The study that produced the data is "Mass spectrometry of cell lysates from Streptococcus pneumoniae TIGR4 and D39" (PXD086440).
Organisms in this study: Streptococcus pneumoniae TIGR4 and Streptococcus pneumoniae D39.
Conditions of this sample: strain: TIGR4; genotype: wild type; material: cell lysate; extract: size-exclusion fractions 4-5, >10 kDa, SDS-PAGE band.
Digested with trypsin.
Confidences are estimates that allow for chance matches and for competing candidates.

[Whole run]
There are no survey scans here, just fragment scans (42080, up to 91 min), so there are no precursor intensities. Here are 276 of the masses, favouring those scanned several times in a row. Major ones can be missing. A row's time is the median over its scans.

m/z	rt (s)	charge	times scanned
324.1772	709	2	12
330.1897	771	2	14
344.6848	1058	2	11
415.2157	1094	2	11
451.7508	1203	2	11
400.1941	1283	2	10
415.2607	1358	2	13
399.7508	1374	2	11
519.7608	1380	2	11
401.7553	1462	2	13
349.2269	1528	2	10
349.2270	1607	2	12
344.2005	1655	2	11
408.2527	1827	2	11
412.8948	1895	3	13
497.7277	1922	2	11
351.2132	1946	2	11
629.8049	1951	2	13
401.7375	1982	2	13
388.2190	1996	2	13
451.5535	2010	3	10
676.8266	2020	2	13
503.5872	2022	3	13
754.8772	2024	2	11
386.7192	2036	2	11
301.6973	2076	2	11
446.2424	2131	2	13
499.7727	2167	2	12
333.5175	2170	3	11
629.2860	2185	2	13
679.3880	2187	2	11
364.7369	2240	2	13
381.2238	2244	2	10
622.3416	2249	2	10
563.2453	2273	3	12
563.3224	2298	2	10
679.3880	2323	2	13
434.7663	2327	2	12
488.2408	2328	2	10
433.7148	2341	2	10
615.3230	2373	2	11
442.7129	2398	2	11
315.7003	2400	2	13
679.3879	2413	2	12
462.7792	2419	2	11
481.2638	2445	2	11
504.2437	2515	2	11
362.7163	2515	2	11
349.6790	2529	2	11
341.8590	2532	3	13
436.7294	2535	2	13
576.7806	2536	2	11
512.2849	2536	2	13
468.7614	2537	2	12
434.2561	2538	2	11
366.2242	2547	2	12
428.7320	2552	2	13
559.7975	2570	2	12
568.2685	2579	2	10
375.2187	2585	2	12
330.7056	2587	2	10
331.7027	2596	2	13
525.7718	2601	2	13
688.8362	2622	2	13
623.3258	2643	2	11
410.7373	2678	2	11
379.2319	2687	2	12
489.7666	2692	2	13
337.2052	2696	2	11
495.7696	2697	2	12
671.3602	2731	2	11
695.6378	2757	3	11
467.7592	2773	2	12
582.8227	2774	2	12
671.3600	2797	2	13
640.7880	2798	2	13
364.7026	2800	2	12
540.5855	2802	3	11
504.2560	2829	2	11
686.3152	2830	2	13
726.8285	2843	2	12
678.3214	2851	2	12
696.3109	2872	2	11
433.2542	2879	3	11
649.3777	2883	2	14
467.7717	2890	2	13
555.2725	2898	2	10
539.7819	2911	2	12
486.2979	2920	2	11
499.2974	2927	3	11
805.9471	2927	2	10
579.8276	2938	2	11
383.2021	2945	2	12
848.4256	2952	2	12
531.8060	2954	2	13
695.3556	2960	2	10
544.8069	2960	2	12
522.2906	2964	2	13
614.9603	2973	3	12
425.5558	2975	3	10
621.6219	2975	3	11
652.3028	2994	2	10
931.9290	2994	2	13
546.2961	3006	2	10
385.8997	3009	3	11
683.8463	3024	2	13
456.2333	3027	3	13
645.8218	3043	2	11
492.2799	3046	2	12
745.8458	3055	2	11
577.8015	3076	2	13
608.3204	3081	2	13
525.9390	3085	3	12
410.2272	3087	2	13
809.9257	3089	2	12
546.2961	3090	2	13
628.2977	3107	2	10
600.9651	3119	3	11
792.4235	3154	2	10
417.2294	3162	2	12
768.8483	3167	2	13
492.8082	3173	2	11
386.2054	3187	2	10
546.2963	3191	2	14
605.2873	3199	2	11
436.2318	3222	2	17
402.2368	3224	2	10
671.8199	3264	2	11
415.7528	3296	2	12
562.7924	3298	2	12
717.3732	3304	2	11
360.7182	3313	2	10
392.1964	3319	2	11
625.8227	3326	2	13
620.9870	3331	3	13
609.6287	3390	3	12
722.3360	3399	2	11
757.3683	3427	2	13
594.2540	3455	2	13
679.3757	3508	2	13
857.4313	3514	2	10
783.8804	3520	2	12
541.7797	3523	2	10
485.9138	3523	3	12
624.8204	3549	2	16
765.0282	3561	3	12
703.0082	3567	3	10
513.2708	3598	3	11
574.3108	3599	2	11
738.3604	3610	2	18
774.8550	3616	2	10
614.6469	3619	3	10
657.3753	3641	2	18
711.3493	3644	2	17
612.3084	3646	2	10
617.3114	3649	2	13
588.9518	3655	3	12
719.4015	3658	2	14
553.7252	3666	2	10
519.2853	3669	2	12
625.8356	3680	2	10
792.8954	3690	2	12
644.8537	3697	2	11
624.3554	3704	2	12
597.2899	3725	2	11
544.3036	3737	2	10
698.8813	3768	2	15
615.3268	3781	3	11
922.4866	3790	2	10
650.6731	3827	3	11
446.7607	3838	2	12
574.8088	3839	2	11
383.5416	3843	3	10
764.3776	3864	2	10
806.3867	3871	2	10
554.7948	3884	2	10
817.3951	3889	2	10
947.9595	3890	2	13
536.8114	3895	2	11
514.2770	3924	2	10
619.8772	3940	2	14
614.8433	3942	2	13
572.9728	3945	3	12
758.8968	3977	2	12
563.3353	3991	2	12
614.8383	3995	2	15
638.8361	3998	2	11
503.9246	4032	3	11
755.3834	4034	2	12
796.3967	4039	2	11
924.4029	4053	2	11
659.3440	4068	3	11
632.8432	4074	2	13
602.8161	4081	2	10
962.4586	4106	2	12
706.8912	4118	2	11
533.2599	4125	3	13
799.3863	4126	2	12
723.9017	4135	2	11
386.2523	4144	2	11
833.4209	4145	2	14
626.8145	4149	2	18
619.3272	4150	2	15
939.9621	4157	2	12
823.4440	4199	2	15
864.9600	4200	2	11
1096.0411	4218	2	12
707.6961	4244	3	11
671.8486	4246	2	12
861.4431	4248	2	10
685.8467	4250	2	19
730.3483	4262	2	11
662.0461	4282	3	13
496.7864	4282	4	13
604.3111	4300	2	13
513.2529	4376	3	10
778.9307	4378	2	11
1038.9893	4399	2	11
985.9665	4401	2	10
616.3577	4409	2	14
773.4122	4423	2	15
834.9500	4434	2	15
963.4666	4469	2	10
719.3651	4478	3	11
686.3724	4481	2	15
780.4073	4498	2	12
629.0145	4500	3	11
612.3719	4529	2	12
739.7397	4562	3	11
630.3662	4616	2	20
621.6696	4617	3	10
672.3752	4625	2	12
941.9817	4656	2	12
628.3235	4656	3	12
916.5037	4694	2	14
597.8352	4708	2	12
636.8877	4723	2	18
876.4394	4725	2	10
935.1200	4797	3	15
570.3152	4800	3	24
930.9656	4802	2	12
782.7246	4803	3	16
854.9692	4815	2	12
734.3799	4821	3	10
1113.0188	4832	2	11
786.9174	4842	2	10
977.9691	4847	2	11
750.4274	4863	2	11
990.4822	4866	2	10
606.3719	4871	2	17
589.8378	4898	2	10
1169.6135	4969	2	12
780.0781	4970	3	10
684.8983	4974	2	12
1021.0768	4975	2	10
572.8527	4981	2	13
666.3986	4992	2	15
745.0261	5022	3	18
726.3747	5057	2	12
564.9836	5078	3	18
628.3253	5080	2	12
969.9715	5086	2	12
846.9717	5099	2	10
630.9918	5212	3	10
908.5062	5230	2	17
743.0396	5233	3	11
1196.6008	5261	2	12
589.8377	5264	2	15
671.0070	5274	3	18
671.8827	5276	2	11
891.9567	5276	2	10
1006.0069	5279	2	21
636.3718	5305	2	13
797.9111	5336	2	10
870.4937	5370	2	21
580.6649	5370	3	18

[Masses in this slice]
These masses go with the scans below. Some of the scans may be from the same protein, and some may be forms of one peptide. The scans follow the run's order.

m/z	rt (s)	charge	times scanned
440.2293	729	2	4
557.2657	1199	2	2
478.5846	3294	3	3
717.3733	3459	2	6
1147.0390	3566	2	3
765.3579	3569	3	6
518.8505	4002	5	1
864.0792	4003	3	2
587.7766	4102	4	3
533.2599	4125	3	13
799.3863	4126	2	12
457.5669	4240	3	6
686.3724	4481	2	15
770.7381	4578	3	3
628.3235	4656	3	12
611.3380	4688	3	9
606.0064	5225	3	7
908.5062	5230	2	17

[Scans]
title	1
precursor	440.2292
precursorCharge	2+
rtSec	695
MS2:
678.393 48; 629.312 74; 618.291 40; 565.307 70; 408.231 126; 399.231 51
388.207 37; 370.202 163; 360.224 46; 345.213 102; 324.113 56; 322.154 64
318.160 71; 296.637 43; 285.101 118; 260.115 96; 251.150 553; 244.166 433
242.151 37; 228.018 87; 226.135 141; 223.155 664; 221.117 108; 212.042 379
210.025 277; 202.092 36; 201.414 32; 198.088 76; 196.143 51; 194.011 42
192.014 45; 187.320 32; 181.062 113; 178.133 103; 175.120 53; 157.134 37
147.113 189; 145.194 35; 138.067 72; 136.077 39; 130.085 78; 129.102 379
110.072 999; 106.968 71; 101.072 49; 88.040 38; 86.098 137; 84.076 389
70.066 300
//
Candidate: HLHM(+15.99)TPK
P(correct): 0.99
Alternatives: n/a
From: Pyruvate oxidase (spxB, Q54970)
Fragment annotation:
m/z 147.113: y1
m/z 244.166: y2
m/z 345.213: y3
m/z 629.312: y5
m/z 251.150: b2
m/z 388.207: b3
m/z 129.102: y1-H2O
m/z 130.085: y1-NH3
m/z 565.307: y5-CH4SO
m/z 678.393: y6-CH4SO
m/z 370.202: b3-H2O
m/z 223.155: a2
m/z 408.231: p-CH4SO++
m/z 285.101: int HM(+15.99)
m/z 70.066: immonium P
m/z 86.098: immonium L/I
m/z 110.072: immonium H

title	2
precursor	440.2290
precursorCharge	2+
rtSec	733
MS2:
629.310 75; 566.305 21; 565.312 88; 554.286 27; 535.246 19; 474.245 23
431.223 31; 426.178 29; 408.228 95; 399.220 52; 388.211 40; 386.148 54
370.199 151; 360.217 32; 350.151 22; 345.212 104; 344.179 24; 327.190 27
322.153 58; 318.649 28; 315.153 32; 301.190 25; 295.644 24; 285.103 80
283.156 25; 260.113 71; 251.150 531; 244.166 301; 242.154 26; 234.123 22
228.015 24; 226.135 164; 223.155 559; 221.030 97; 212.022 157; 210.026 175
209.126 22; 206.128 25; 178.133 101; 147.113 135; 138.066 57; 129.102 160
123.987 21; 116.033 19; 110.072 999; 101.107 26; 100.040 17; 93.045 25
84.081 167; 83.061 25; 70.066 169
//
The same precursor as scan 1. Shared peaks include scan 1's b2, b3, y1, y2, y3 and y5.
Candidate: HLHM(+15.99)TPK
P(correct): 0.99
Alternatives: n/a
From: Pyruvate oxidase (spxB, Q54970)
Fragment annotation:
m/z 147.113: y1
m/z 244.166: y2
m/z 345.212: y3
m/z 629.310: y5
m/z 315.153: y5++
m/z 251.150: b2
m/z 388.211: b3
m/z 535.246: b4
m/z 318.649: b5++
m/z 129.102: y1-H2O
m/z 474.245: y4-H2O
m/z 565.312: y5-CH4SO
m/z 370.199: b3-H2O
m/z 223.155: a2
m/z 360.217: a3
m/z 408.228: p-CH4SO++
m/z 431.223: p-H2O++
m/z 285.103: int HM(+15.99)
m/z 386.148: int HM(+15.99)T
m/z 70.066: immonium P
m/z 84.081: immonium K-NH3
m/z 101.107: immonium K
m/z 110.072: immonium H

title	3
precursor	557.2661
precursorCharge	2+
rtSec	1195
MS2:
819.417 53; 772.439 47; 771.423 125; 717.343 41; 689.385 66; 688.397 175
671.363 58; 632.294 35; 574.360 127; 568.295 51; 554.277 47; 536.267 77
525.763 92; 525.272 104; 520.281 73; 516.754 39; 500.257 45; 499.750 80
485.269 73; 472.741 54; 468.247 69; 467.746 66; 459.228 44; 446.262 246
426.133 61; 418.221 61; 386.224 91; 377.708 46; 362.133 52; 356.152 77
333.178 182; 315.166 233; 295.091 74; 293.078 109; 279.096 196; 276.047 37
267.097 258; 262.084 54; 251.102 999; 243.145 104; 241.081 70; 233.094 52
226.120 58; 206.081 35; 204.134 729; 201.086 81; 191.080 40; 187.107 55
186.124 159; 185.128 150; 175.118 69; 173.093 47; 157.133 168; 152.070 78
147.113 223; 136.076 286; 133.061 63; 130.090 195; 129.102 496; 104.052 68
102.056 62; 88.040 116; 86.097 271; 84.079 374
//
Candidate: DYM(+15.99)NKLEGK
P(correct): 0.99
Alternatives: n/a
From: Pyruvate oxidase (spxB, Q54970)
Fragment annotation:
m/z 147.113: y1
m/z 204.134: y2
m/z 333.178: y3
m/z 446.262: y4
m/z 574.360: y5
m/z 688.397: y6
m/z 418.221: y7++
m/z 499.750: y8++
m/z 279.096: b2
m/z 426.133: b3
m/z 129.102: y1-H2O
m/z 186.124: y2-H2O
m/z 187.107: y2-NH3
m/z 315.166: y3-H2O
m/z 671.363: y6-NH3
m/z 386.224: y7-CH4SO++
m/z 362.133: b3-CH4SO
m/z 88.040: a1
m/z 251.102: a2
m/z 243.145: int NK
m/z 262.084: int M(+15.99)N
m/z 485.269: int NKLE
m/z 86.097: immonium L/I
m/z 102.056: immonium E
m/z 104.052: immonium M
m/z 136.076: immonium Y

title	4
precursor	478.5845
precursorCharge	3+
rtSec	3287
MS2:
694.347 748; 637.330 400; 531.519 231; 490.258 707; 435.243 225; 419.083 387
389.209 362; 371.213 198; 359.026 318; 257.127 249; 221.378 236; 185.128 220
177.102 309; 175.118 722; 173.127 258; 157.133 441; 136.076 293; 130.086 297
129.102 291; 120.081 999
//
Candidate: IAEAQGAVGFTVDR
P(correct): 0.90
Alternatives: n/a
From: Pyruvate oxidase (spxB, Q54970)
Fragment annotation:
m/z 175.118: y1
m/z 389.209: y3
m/z 490.258: y4
m/z 637.330: y5
m/z 694.347: y6
m/z 185.128: b2
m/z 157.133: a2
m/z 120.081: immonium F

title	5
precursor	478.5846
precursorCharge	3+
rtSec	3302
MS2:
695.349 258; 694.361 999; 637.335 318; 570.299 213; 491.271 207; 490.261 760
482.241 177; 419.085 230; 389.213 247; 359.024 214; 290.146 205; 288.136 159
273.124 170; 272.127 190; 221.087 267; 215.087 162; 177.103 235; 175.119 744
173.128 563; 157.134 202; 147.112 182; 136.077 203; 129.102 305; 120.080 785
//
The same precursor as scan 4 and at about the same time. The peaks in common include scan 4's y1, y3, y4, y5 and y6.
Candidate: IAEAQGAVGFTVDR
P(correct): 0.99
Alternatives: n/a
From: Pyruvate oxidase (spxB, Q54970)
Fragment annotation:
m/z 175.119: y1
m/z 290.146: y2
m/z 389.213: y3
m/z 490.261: y4
m/z 637.335: y5
m/z 694.361: y6
m/z 273.124: y2-NH3
m/z 157.134: a2
m/z 120.080: immonium F

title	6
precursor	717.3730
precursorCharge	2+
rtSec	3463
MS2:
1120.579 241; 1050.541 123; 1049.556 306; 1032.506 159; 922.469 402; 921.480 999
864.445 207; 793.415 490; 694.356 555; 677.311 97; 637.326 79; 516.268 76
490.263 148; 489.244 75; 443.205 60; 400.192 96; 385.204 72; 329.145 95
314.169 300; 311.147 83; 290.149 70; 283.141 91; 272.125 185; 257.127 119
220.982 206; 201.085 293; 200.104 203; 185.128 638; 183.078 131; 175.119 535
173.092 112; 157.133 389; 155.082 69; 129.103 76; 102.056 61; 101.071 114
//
The same neutral mass as scan 4, at another charge, but 3 min later. The peaks in common include that scan's b2, y1, y4, y5 and y6.
Candidate: IAEAQGAVGFTVDR
P(correct): 0.99
Alternatives: n/a
From: Pyruvate oxidase (spxB, Q54970)
Fragment annotation:
m/z 175.119: y1
m/z 290.149: y2
m/z 490.263: y4
m/z 637.326: y5
m/z 694.356: y6
m/z 793.415: y7
m/z 864.445: y8
m/z 921.480: y9
m/z 1049.556: y10
m/z 1120.579: y11
m/z 185.128: b2
m/z 314.169: b3
m/z 385.204: b4
m/z 1032.506: y10-NH3
m/z 516.268: y10-H2O++
m/z 157.133: a2
m/z 200.104: int AQ
m/z 257.127: int AQG
m/z 272.125: int AEA
m/z 329.145: int EAQ
m/z 101.071: immonium Q
m/z 102.056: immonium E

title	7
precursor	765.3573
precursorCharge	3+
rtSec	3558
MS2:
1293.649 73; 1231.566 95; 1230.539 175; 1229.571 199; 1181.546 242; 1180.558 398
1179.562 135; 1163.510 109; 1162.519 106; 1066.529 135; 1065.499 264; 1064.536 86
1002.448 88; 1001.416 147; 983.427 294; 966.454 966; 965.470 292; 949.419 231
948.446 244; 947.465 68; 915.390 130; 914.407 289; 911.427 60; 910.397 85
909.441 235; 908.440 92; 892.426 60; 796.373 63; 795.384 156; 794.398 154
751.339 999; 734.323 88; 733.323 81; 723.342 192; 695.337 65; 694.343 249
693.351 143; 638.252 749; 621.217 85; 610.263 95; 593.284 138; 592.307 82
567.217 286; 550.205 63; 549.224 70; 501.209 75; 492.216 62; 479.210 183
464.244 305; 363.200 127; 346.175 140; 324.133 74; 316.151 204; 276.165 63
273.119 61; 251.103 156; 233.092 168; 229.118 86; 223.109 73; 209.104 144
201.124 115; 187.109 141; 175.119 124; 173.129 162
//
Candidate: HADQDAIYSIDVGDTTQTSTR
P(correct): 0.99
Alternatives: n/a
From: Pyruvate oxidase (spxB, Q54970) (or a close relative)
Fragment annotation:
m/z 175.119: y1
m/z 276.165: y2
m/z 363.200: y3
m/z 464.244: y4
m/z 592.307: y5
m/z 693.351: y6
m/z 794.398: y7
m/z 909.441: y8
m/z 966.454: y9
m/z 1065.499: y10
m/z 1180.558: y11
m/z 1293.649: y12
m/z 209.104: b2
m/z 324.133: b3
m/z 567.217: b5
m/z 638.252: b6
m/z 751.339: b7
m/z 914.407: b8
m/z 1001.416: b9
m/z 346.175: y3-NH3
m/z 948.446: y9-H2O
m/z 949.419: y9-NH3
m/z 1162.519: y11-H2O
m/z 1163.510: y11-NH3
m/z 621.217: b6-NH3
m/z 733.323: b7-H2O
m/z 734.323: b7-NH3
m/z 983.427: b9-H2O
m/z 492.216: b9-H2O++
m/z 610.263: a6
m/z 723.342: a7
m/z 173.129: int SI-CO
m/z 201.124: int SI
m/z 223.109: int YS-CO
m/z 229.118: int ID
m/z 233.092: int YS-H2O
m/z 251.103: int YS
m/z 316.151: int SID

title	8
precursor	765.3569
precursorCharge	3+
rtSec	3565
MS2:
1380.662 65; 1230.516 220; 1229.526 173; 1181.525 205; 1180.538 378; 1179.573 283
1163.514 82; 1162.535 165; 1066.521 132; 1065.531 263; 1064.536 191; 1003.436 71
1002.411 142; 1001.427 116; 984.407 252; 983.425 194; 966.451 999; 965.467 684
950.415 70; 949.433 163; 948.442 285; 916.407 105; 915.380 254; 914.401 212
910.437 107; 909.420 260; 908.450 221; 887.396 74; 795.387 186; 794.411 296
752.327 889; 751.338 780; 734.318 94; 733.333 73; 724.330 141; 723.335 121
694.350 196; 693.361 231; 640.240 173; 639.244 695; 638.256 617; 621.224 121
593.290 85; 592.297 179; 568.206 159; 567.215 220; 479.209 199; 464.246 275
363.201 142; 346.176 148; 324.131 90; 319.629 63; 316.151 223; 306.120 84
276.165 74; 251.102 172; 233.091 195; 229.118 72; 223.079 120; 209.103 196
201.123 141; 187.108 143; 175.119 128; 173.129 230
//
The same precursor as scan 7 and at about the same time. The peaks in common include scan 7's y3, y4, y5, y6, y7, y8, y9 and y11.
Candidate: HADQDAIYSIDVGDTTQTSTR
P(correct): 0.99
Alternatives: n/a
From: Pyruvate oxidase (spxB, Q54970) (or a close relative)
Fragment annotation:
m/z 175.119: y1
m/z 276.165: y2
m/z 363.201: y3
m/z 464.246: y4
m/z 592.297: y5
m/z 693.361: y6
m/z 794.411: y7
m/z 909.420: y8
m/z 966.451: y9
m/z 1065.531: y10
m/z 1180.538: y11
m/z 1380.662: y13
m/z 209.103: b2
m/z 324.131: b3
m/z 567.215: b5
m/z 638.256: b6
m/z 319.629: b6++
m/z 751.338: b7
m/z 914.401: b8
m/z 1001.427: b9
m/z 1229.526: b11
m/z 346.176: y3-NH3
m/z 948.442: y9-H2O
m/z 949.433: y9-NH3
m/z 1162.535: y11-H2O
m/z 1163.514: y11-NH3
m/z 306.120: b3-H2O
m/z 621.224: b6-NH3
m/z 733.333: b7-H2O
m/z 734.318: b7-NH3
m/z 983.425: b9-H2O
m/z 984.407: b9-NH3
m/z 173.129: int SI-CO
m/z 201.123: int SI
m/z 229.118: int ID
m/z 233.091: int YS-H2O
m/z 251.102: int YS
m/z 316.151: int SID

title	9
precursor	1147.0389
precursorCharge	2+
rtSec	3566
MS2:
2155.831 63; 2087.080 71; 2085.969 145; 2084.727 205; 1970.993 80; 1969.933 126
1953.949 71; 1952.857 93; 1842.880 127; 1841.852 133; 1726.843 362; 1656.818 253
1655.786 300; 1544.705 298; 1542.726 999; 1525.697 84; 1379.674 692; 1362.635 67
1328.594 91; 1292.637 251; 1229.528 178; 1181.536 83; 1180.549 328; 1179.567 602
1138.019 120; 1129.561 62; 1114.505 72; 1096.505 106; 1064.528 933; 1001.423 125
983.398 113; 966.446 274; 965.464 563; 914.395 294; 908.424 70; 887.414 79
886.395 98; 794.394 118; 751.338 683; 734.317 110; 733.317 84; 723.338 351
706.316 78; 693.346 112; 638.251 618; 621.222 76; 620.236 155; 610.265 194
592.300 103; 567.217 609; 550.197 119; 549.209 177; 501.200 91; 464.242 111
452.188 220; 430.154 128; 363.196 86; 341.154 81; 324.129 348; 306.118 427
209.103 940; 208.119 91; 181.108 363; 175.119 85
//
Candidate: HADQDAIYSIDVGNTTQTSTR
P(correct): 0.99
Alternatives: n/a
From: Pyruvate oxidase (spxB, Q54970)
Fragment annotation:
m/z 175.119: y1
m/z 363.196: y3
m/z 464.242: y4
m/z 592.300: y5
m/z 693.346: y6
m/z 794.394: y7
m/z 908.424: y8
m/z 965.464: y9
m/z 1064.528: y10
m/z 1179.567: y11
m/z 1292.637: y12
m/z 1379.674: y13
m/z 1542.726: y14
m/z 1655.786: y15
m/z 1726.843: y16
m/z 1841.852: y17
m/z 1969.933: y18
m/z 209.103: b2
m/z 324.129: b3
m/z 452.188: b4
m/z 567.217: b5
m/z 638.251: b6
m/z 751.338: b7
m/z 914.395: b8
m/z 1001.423: b9
m/z 1114.505: b10
m/z 1229.528: b11
m/z 1328.594: b12
m/z 1362.635: y13-NH3
m/z 1525.697: y14-NH3
m/z 306.118: b3-H2O
m/z 549.209: b5-H2O
m/z 550.197: b5-NH3
m/z 620.236: b6-H2O
m/z 621.222: b6-NH3
m/z 733.317: b7-H2O
m/z 734.317: b7-NH3
m/z 983.398: b9-H2O
m/z 1096.505: b10-H2O
m/z 181.108: a2
m/z 723.338: a7
m/z 886.395: a8
m/z 1138.019: p-H2O++
m/z 430.154: int ADQD

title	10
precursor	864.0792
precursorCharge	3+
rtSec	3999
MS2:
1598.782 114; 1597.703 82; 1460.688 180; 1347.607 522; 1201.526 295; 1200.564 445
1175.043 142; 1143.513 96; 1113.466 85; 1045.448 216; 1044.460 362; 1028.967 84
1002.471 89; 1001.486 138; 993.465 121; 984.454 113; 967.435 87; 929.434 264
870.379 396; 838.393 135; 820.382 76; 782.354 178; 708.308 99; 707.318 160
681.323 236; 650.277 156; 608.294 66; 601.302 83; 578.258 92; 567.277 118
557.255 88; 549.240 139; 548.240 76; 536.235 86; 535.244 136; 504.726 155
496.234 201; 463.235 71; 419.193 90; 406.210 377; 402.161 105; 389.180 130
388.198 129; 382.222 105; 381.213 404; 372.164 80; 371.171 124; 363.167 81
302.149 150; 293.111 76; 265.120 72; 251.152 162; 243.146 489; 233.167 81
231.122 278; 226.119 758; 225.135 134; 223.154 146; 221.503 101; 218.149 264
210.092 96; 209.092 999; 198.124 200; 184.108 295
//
Candidate: NKYEDTNKHLFGVDFTNADYAK
P(correct): 0.99
Alternatives: n/a
From: Pyruvate oxidase (spxB, Q54970)
Fragment annotation:
m/z 218.149: y2
m/z 381.213: y3
m/z 496.234: y4
m/z 567.277: y5
m/z 681.323: y6
m/z 782.354: y7
m/z 929.434: y8
m/z 1044.460: y9
m/z 1143.513: y10
m/z 1200.564: y11
m/z 1347.607: y12
m/z 1460.688: y13
m/z 243.146: b2
m/z 406.210: b3
m/z 535.244: b4
m/z 650.277: b5
m/z 993.465: b8
m/z 225.135: b2-H2O
m/z 226.119: b2-NH3
m/z 388.198: b3-H2O
m/z 389.180: b3-NH3
m/z 557.255: b9-NH3++
m/z 265.120: int YE-CO
m/z 293.111: int YE
m/z 363.167: int FTN
m/z 402.161: int TNAD
m/z 419.193: int FGVD
m/z 536.235: int KYED

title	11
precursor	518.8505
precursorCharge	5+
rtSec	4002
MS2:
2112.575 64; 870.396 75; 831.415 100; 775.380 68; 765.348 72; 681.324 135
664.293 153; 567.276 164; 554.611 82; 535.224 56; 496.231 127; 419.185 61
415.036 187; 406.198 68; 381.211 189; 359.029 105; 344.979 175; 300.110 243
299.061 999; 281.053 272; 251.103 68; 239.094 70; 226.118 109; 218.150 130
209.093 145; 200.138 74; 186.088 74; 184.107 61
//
Same neutral mass as scan 10, in a different charge state and at about the same time. Shared peaks include that scan's y2, y3, y4, y5 and y6.
Candidate: NKYEDTNKHLFGVDFTNADYAK
P(correct): 0.90
Alternatives: n/a
From: Pyruvate oxidase (spxB, Q54970)
Fragment annotation:
m/z 218.150: y2
m/z 381.211: y3
m/z 496.231: y4
m/z 567.276: y5
m/z 681.324: y6
m/z 831.415: b14++
m/z 554.611: b14+++
m/z 200.138: y2-H2O
m/z 664.293: y6-NH3
m/z 765.348: y7-NH3
m/z 226.118: b2-NH3

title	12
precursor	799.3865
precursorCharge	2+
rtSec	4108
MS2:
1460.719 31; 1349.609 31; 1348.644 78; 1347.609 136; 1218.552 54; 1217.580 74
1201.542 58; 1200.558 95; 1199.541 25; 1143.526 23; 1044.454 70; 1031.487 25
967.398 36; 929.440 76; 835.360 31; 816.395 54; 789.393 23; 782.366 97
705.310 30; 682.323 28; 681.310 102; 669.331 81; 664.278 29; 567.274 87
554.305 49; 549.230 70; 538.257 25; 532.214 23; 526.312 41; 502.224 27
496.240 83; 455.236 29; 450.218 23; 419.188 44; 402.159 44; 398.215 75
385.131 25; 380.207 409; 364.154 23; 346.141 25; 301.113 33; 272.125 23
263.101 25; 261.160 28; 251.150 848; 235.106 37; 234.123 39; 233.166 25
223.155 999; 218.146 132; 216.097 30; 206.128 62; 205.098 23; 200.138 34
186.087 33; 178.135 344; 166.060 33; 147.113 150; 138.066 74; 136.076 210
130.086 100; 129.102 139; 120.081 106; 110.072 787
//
Relative to scan 10, this peptide measures about 992.46 Da lighter. Recurring here: scan 10's y6, y7, y8, y9, y10, y11, y12 and y13.
Candidate: HLFGVDFTNADYAK
P(correct): 0.99
Alternatives: n/a
From: Pyruvate oxidase (spxB, Q54970)
Fragment annotation:
m/z 147.113: y1
m/z 218.146: y2
m/z 496.240: y4
m/z 567.274: y5
m/z 681.310: y6
m/z 782.366: y7
m/z 929.440: y8
m/z 1044.454: y9
m/z 1143.526: y10
m/z 1200.558: y11
m/z 1347.609: y12
m/z 1460.719: y13
m/z 251.150: b2
m/z 398.215: b3
m/z 455.236: b4
m/z 554.305: b5
m/z 669.331: b6
m/z 816.395: b7
m/z 1031.487: b9
m/z 1217.580: b11
m/z 129.102: y1-H2O
m/z 130.086: y1-NH3
m/z 200.138: y2-H2O
m/z 664.278: y6-NH3
m/z 380.207: b3-H2O
m/z 450.218: b8-H2O++
m/z 1199.541: b11-H2O
m/z 223.155: a2
m/z 526.312: a5
m/z 186.087: int NA
m/z 205.098: int FG
m/z 216.097: int TN
m/z 233.166: int LF-CO
m/z 235.106: int YA
m/z 261.160: int LF
m/z 263.101: int DF
m/z 272.125: int GVD
m/z 301.113: int NAD
m/z 402.159: int TNAD
m/z 419.188: int FGVD
m/z 110.072: immonium H
m/z 120.081: immonium F
m/z 136.076: immonium Y

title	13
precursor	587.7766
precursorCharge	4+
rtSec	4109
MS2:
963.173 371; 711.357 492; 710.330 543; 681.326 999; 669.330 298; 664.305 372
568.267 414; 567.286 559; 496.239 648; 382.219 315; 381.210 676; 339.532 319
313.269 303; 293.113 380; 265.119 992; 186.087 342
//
Compared with scan 10, this peptide measures about 242.14 Da lighter. Shared peaks include scan 10's y3, y4, y5 and y6. Moved by the same mass: scan 10's b4 to 293.113 (b2 here).
Candidate: YEDTNKHLFGVDFTNADYAK
P(correct): 0.90
Alternatives: n/a
From: Pyruvate oxidase (spxB, Q54970)
Fragment annotation:
m/z 381.210: y3
m/z 496.239: y4
m/z 567.286: y5
m/z 681.326: y6
m/z 293.113: b2
m/z 710.330: b12++
m/z 664.305: y6-NH3
m/z 265.119: a2
m/z 186.087: int NA

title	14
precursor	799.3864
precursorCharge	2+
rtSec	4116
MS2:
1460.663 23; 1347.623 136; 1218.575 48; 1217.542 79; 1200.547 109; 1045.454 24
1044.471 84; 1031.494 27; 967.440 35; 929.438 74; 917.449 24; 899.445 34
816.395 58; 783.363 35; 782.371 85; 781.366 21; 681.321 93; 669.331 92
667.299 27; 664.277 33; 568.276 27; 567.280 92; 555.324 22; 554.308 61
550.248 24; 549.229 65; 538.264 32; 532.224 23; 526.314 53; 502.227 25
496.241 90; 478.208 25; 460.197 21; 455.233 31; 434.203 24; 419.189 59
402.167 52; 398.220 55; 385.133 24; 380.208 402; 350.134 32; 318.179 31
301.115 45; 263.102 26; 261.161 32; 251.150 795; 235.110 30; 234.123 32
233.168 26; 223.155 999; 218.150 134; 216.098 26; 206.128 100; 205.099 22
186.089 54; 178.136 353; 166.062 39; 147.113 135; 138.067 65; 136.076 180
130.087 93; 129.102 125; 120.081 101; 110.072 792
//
Same precursor as scan 12 and at about the same time. Shared peaks include scan 12's y4, y5, y6, y7, y8, y9, y11 and y12.
Candidate: HLFGVDFTNADYAK
P(correct): 0.99
Alternatives: n/a
From: Pyruvate oxidase (spxB, Q54970)
Fragment annotation:
m/z 147.113: y1
m/z 218.150: y2
m/z 496.241: y4
m/z 567.280: y5
m/z 681.321: y6
m/z 782.371: y7
m/z 929.438: y8
m/z 1044.471: y9
m/z 1200.547: y11
m/z 1347.623: y12
m/z 251.150: b2
m/z 398.220: b3
m/z 455.233: b4
m/z 554.308: b5
m/z 669.331: b6
m/z 816.395: b7
m/z 917.449: b8
m/z 1031.494: b9
m/z 1217.542: b11
m/z 129.102: y1-H2O
m/z 130.087: y1-NH3
m/z 550.248: y5-NH3
m/z 380.208: b3-H2O
m/z 899.445: b8-H2O
m/z 223.155: a2
m/z 526.314: a5
m/z 186.089: int NA
m/z 205.099: int FG
m/z 216.098: int TN
m/z 261.161: int LF
m/z 263.102: int DF
m/z 301.115: int NAD
m/z 318.179: int LFG
m/z 350.134: int ADY
m/z 434.203: int FTNA
m/z 110.072: immonium H
m/z 120.081: immonium F
m/z 136.076: immonium Y

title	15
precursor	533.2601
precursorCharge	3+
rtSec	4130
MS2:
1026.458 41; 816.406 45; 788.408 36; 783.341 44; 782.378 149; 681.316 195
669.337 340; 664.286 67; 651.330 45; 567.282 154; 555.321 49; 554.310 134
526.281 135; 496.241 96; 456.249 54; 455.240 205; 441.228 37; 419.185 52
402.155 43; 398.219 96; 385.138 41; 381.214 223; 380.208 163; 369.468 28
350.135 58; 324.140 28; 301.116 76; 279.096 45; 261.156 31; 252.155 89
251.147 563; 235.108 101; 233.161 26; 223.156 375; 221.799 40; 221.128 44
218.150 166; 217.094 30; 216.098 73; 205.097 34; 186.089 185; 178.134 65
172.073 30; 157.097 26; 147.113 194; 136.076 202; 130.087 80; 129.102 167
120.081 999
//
The same neutral mass as scan 12, in a different charge state and at about the same time. Recurring here: scan 12's b5, b6, b7, y1, y2, y4, y5 and y6.
Candidate: HLFGVDFTNADYAK
P(correct): 0.99
Alternatives: n/a
From: Pyruvate oxidase (spxB, Q54970)
Fragment annotation:
m/z 147.113: y1
m/z 218.150: y2
m/z 381.214: y3
m/z 496.241: y4
m/z 567.282: y5
m/z 681.316: y6
m/z 251.147: b2
m/z 398.219: b3
m/z 455.240: b4
m/z 554.310: b5
m/z 669.337: b6
m/z 816.406: b7
m/z 129.102: y1-H2O
m/z 130.087: y1-NH3
m/z 1026.458: y9-H2O
m/z 380.208: b3-H2O
m/z 651.330: b6-H2O
m/z 223.156: a2
m/z 788.408: a7
m/z 157.097: int GV
m/z 186.089: int NA
m/z 205.097: int FG
m/z 216.098: int TN
m/z 235.108: int YA
m/z 279.096: int DY
m/z 301.116: int NAD
m/z 350.135: int ADY
m/z 120.081: immonium F
m/z 136.076: immonium Y

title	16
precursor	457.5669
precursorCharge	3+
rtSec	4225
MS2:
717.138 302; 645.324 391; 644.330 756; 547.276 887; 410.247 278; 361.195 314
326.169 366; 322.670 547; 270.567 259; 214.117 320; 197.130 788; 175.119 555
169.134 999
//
Candidate: VNPVESTPWWR
P(correct): 0.99
Alternatives: n/a
From: Pyruvate oxidase (spxB, Q54970)
Fragment annotation:
m/z 175.119: y1
m/z 361.195: y2
m/z 547.276: y3
m/z 644.330: y4
m/z 322.670: y4++
m/z 214.117: b2
m/z 410.247: b4
m/z 169.134: int PV-CO
m/z 197.130: int PV
m/z 326.169: int PVE

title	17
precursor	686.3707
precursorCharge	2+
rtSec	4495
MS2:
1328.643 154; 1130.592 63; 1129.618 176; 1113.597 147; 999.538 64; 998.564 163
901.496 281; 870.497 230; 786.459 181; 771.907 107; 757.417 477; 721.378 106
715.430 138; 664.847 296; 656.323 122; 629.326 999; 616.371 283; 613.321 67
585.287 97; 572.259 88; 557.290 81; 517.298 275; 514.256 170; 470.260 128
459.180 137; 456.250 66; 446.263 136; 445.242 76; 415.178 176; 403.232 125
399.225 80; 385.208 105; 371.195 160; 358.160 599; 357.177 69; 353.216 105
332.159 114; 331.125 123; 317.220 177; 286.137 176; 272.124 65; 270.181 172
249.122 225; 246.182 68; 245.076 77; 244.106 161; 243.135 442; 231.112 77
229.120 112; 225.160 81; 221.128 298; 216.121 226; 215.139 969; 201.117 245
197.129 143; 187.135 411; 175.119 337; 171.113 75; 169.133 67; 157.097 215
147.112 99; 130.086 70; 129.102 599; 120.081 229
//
Candidate: IEDIDAVVAEAVK
P(correct): 0.99
Alternatives: n/a
From: Pyruvate oxidase (spxB, Q54970)
Fragment annotation:
m/z 147.112: y1
m/z 246.182: y2
m/z 317.220: y3
m/z 446.263: y4
m/z 517.298: y5
m/z 616.371: y6
m/z 715.430: y7
m/z 786.459: y8
m/z 901.496: y9
m/z 1129.618: y11
m/z 243.135: b2
m/z 358.160: b3
m/z 129.102: y1-H2O
m/z 130.086: y1-NH3
m/z 215.139: a2
m/z 270.181: int AVV
m/z 272.124: int AEA
m/z 371.195: int VAEA
m/z 385.208: int DAVV
m/z 399.225: int IDAV

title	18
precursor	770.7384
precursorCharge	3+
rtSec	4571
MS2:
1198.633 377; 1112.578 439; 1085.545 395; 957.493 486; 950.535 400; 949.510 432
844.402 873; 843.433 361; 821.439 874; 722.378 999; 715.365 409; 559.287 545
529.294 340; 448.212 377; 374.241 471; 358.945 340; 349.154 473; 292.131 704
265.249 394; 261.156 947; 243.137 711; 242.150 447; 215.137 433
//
Candidate: LEGKTEGELQLYQVYNAINK
P(correct): 0.99
Alternatives: n/a
From: Pyruvate oxidase (spxB, Q54970)
Fragment annotation:
m/z 261.156: y2
m/z 374.241: y3
m/z 722.378: y6
m/z 821.439: y7
m/z 949.510: y8
m/z 1112.578: y9
m/z 243.137: b2
m/z 529.294: b5
m/z 715.365: b7
m/z 844.402: b8
m/z 957.493: b9
m/z 1085.545: b10
m/z 1198.633: b11
m/z 215.137: a2
m/z 242.150: int LQ
m/z 292.131: int YQ

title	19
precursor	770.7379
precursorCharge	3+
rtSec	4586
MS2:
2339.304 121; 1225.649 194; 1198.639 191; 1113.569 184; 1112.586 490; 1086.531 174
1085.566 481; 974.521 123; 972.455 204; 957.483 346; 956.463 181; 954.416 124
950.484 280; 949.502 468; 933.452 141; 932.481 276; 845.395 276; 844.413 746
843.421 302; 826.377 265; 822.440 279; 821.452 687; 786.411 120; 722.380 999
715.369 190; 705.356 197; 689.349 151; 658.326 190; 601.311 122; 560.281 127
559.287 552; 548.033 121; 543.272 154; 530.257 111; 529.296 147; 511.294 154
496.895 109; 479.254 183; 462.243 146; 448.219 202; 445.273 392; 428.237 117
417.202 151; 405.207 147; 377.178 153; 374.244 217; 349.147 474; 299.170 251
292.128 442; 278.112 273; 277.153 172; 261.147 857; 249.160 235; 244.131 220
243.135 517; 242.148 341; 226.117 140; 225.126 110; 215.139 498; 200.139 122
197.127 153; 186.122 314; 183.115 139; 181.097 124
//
The same precursor as scan 18 and at about the same time. The peaks in common include that scan's b9, b10, b11, y3, y6, y7, y8 and y9.
Candidate: LEGKTEGELQLYQVYNAINK
P(correct): 0.99
Alternatives: n/a
From: Pyruvate oxidase (spxB, Q54970)
Fragment annotation:
m/z 374.244: y3
m/z 445.273: y4
m/z 722.380: y6
m/z 821.452: y7
m/z 949.502: y8
m/z 1112.586: y9
m/z 1225.649: y10
m/z 243.135: b2
m/z 529.296: b5
m/z 715.369: b7
m/z 844.413: b8
m/z 957.483: b9
m/z 479.254: b9++
m/z 1085.566: b10
m/z 543.272: b10++
m/z 1198.639: b11
m/z 933.452: b16++
m/z 244.131: y2-NH3
m/z 705.356: y6-NH3
m/z 932.481: y8-NH3
m/z 225.126: b2-H2O
m/z 511.294: b5-H2O
m/z 786.411: b14-NH3++
m/z 215.139: a2
m/z 186.122: int GK
m/z 242.148: int LQ
m/z 249.160: int LY-CO
m/z 277.153: int LY
m/z 278.112: int YN
m/z 292.128: int YQ
m/z 299.170: int NAI
m/z 448.219: int VYNA

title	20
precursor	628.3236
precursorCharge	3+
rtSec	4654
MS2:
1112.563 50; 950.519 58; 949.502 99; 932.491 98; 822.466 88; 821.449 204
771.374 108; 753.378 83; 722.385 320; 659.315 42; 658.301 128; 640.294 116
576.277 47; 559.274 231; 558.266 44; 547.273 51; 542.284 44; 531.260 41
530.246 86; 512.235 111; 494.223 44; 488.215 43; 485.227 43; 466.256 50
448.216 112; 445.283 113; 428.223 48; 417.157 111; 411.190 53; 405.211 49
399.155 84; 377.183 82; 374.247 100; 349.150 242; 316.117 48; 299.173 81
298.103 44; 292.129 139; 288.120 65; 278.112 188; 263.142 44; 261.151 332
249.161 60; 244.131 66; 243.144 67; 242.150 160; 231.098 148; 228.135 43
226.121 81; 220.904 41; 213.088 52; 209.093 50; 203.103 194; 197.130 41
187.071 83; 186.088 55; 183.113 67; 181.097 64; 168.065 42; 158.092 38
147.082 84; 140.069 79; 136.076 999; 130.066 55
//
Against scan 19, this peptide measures about 427.24 Da lighter. Shared peaks include that scan's y3, y4, y6, y7, y8 and y9. Moved by the same mass: scan 19's b7 to 288.120 (b3 here), b9 to 530.246 (b5 here).
Candidate: TEGELQLYQVYNAINK
P(correct): 0.99
Alternatives: n/a
From: Pyruvate oxidase (spxB, Q54970)
Fragment annotation:
m/z 261.151: y2
m/z 374.247: y3
m/z 445.283: y4
m/z 722.385: y6
m/z 821.449: y7
m/z 949.502: y8
m/z 1112.563: y9
m/z 231.098: b2
m/z 288.120: b3
m/z 417.157: b4
m/z 530.246: b5
m/z 658.301: b6
m/z 771.374: b7
m/z 243.144: y2-H2O
m/z 244.131: y2-NH3
m/z 542.284: y5-NH3
m/z 932.491: y8-NH3
m/z 213.088: b2-H2O
m/z 399.155: b4-H2O
m/z 512.235: b5-H2O
m/z 640.294: b6-H2O
m/z 753.378: b7-H2O
m/z 203.103: a2
m/z 158.092: int NA-CO
m/z 186.088: int NA
m/z 187.071: int EG
m/z 228.135: int QV
m/z 242.150: int LQ
m/z 278.112: int YN
m/z 292.129: int YQ
m/z 299.173: int NAI
m/z 349.150: int YNA
m/z 377.183: int VYN
m/z 405.211: int QLY
m/z 448.216: int VYNA
m/z 136.076: immonium Y

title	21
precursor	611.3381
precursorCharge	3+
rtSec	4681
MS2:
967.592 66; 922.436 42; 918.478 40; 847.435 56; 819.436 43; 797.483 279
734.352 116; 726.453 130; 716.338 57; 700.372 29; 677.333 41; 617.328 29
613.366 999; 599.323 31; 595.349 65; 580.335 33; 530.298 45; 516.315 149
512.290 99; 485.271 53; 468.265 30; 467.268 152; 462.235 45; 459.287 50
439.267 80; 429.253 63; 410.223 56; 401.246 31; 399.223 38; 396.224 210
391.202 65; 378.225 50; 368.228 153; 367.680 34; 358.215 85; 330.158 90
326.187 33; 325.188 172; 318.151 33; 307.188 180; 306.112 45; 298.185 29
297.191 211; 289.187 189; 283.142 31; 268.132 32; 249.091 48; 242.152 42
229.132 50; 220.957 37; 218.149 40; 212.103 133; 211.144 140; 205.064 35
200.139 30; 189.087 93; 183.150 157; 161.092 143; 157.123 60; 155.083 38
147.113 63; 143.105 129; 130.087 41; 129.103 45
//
Candidate: TSPLFATM(+15.99)GIALPGGIAAK
P(correct): 0.99
Alternatives: n/a
From: Pyruvate oxidase (spxB, Q54970)
Fragment annotation:
m/z 147.113: y1
m/z 218.149: y2
m/z 289.187: y3
m/z 459.287: y5
m/z 516.315: y6
m/z 613.366: y7
m/z 307.188: y7++
m/z 726.453: y8
m/z 797.483: y9
m/z 967.592: y11
m/z 189.087: b2
m/z 399.223: b4
m/z 617.328: b6
m/z 922.436: b9
m/z 129.103: y1-H2O
m/z 130.087: y1-NH3
m/z 200.139: y2-H2O
m/z 268.132: b3-H2O
m/z 599.323: b6-H2O
m/z 700.372: b7-H2O
m/z 161.092: a2
m/z 155.083: int PG
m/z 183.150: int PL-CO
m/z 205.064: int M(+15.99)G
m/z 211.144: int PL
m/z 212.103: int PGG
m/z 249.091: int TM(+15.99)
m/z 306.112: int TM(+15.99)G
m/z 325.188: int LPGG
m/z 358.215: int PLF
m/z 396.224: int PGGIA
m/z 530.298: int PLFAT
m/z 677.333: int PLFATM(+15.99)

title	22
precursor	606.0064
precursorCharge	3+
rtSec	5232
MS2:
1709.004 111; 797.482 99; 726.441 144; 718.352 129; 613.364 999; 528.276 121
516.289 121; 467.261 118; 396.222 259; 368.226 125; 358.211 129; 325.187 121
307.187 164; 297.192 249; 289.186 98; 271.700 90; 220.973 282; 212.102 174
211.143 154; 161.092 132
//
Compared with scan 21, this peptide measures about 16.00 Da lighter. The peaks in common include scan 21's y3, y7, y7++, y8 and y9.
Candidate: TSPLFATMGIALPGGIAAK
P(correct): 0.60
Alternatives: n/a
From: Pyruvate oxidase (spxB, Q54970), if the peptide is right
Fragment annotation:
m/z 289.186: y3
m/z 613.364: y7
m/z 307.187: y7++
m/z 726.441: y8
m/z 797.482: y9
m/z 528.276: b5-H2O
m/z 161.092: a2
m/z 211.143: int PL
m/z 212.102: int PGG
m/z 325.187: int LPGG
m/z 358.211: int PLF
m/z 396.222: int PGGIA
m/z 467.261: int PGGIAA

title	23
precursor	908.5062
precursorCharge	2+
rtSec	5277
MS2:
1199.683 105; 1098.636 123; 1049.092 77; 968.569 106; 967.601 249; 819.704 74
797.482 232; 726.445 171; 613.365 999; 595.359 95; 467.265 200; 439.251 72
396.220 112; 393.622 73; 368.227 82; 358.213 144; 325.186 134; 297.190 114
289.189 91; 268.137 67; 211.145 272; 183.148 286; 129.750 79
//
Compared with scan 21, the neutral mass is about 15.99 Da lighter. The peaks in common include that scan's y3, y7, y8, y9 and y11.
Candidate: TSPLFATMGIALPGGIAAK
P(correct): 0.90
Alternatives: n/a
From: Pyruvate oxidase (spxB, Q54970)
Fragment annotation:
m/z 289.189: y3
m/z 613.365: y7
m/z 726.445: y8
m/z 797.482: y9
m/z 967.601: y11
m/z 1098.636: y12
m/z 1199.683: y13
m/z 183.148: int PL-CO
m/z 211.145: int PL
m/z 325.186: int LPGG
m/z 358.213: int PLF
m/z 467.265: int PGGIAA

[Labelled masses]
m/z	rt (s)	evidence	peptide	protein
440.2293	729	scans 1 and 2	HLHM(+15.99)TPK	spxB
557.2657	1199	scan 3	DYM(+15.99)NKLEGK	spxB
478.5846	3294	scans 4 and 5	IAEAQGAVGFTVDR	spxB
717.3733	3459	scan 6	IAEAQGAVGFTVDR	spxB
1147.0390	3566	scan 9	HADQDAIYSIDVGNTTQTSTR	spxB
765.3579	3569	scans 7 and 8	HADQDAIYSIDVGDTTQTSTR	spxB (or a close relative)
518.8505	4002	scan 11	NKYEDTNKHLFGVDFTNADYAK	spxB
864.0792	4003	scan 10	NKYEDTNKHLFGVDFTNADYAK	spxB
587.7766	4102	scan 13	YEDTNKHLFGVDFTNADYAK	spxB
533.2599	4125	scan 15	HLFGVDFTNADYAK	spxB
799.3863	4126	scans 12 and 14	HLFGVDFTNADYAK	spxB
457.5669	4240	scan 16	VNPVESTPWWR	spxB
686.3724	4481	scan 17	IEDIDAVVAEAVK	spxB
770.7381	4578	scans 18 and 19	LEGKTEGELQLYQVYNAINK	spxB
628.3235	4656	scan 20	TEGELQLYQVYNAINK	spxB
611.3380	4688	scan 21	TSPLFATM(+15.99)GIALPGGIAAK	spxB
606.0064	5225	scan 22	TSPLFATMGIALPGGIAAK (uncertain)	spxB, if the peptide is right
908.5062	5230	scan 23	TSPLFATMGIALPGGIAAK	spxB

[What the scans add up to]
- Scans 1, 2, 3, 4, 5, 6, 7, 8, 9, 10, 11, 12, 13, 14, 15, 16, 17, 18, 19, 20, 21 and 23: 13 peptides of Pyruvate oxidase (spxB, Q54970). These scans cover residues 331-341, 352-404, 409-427 and 476-524 of its 591 residues. 1 of the peptides could also come from a close relative. Scan 22 may belong here too.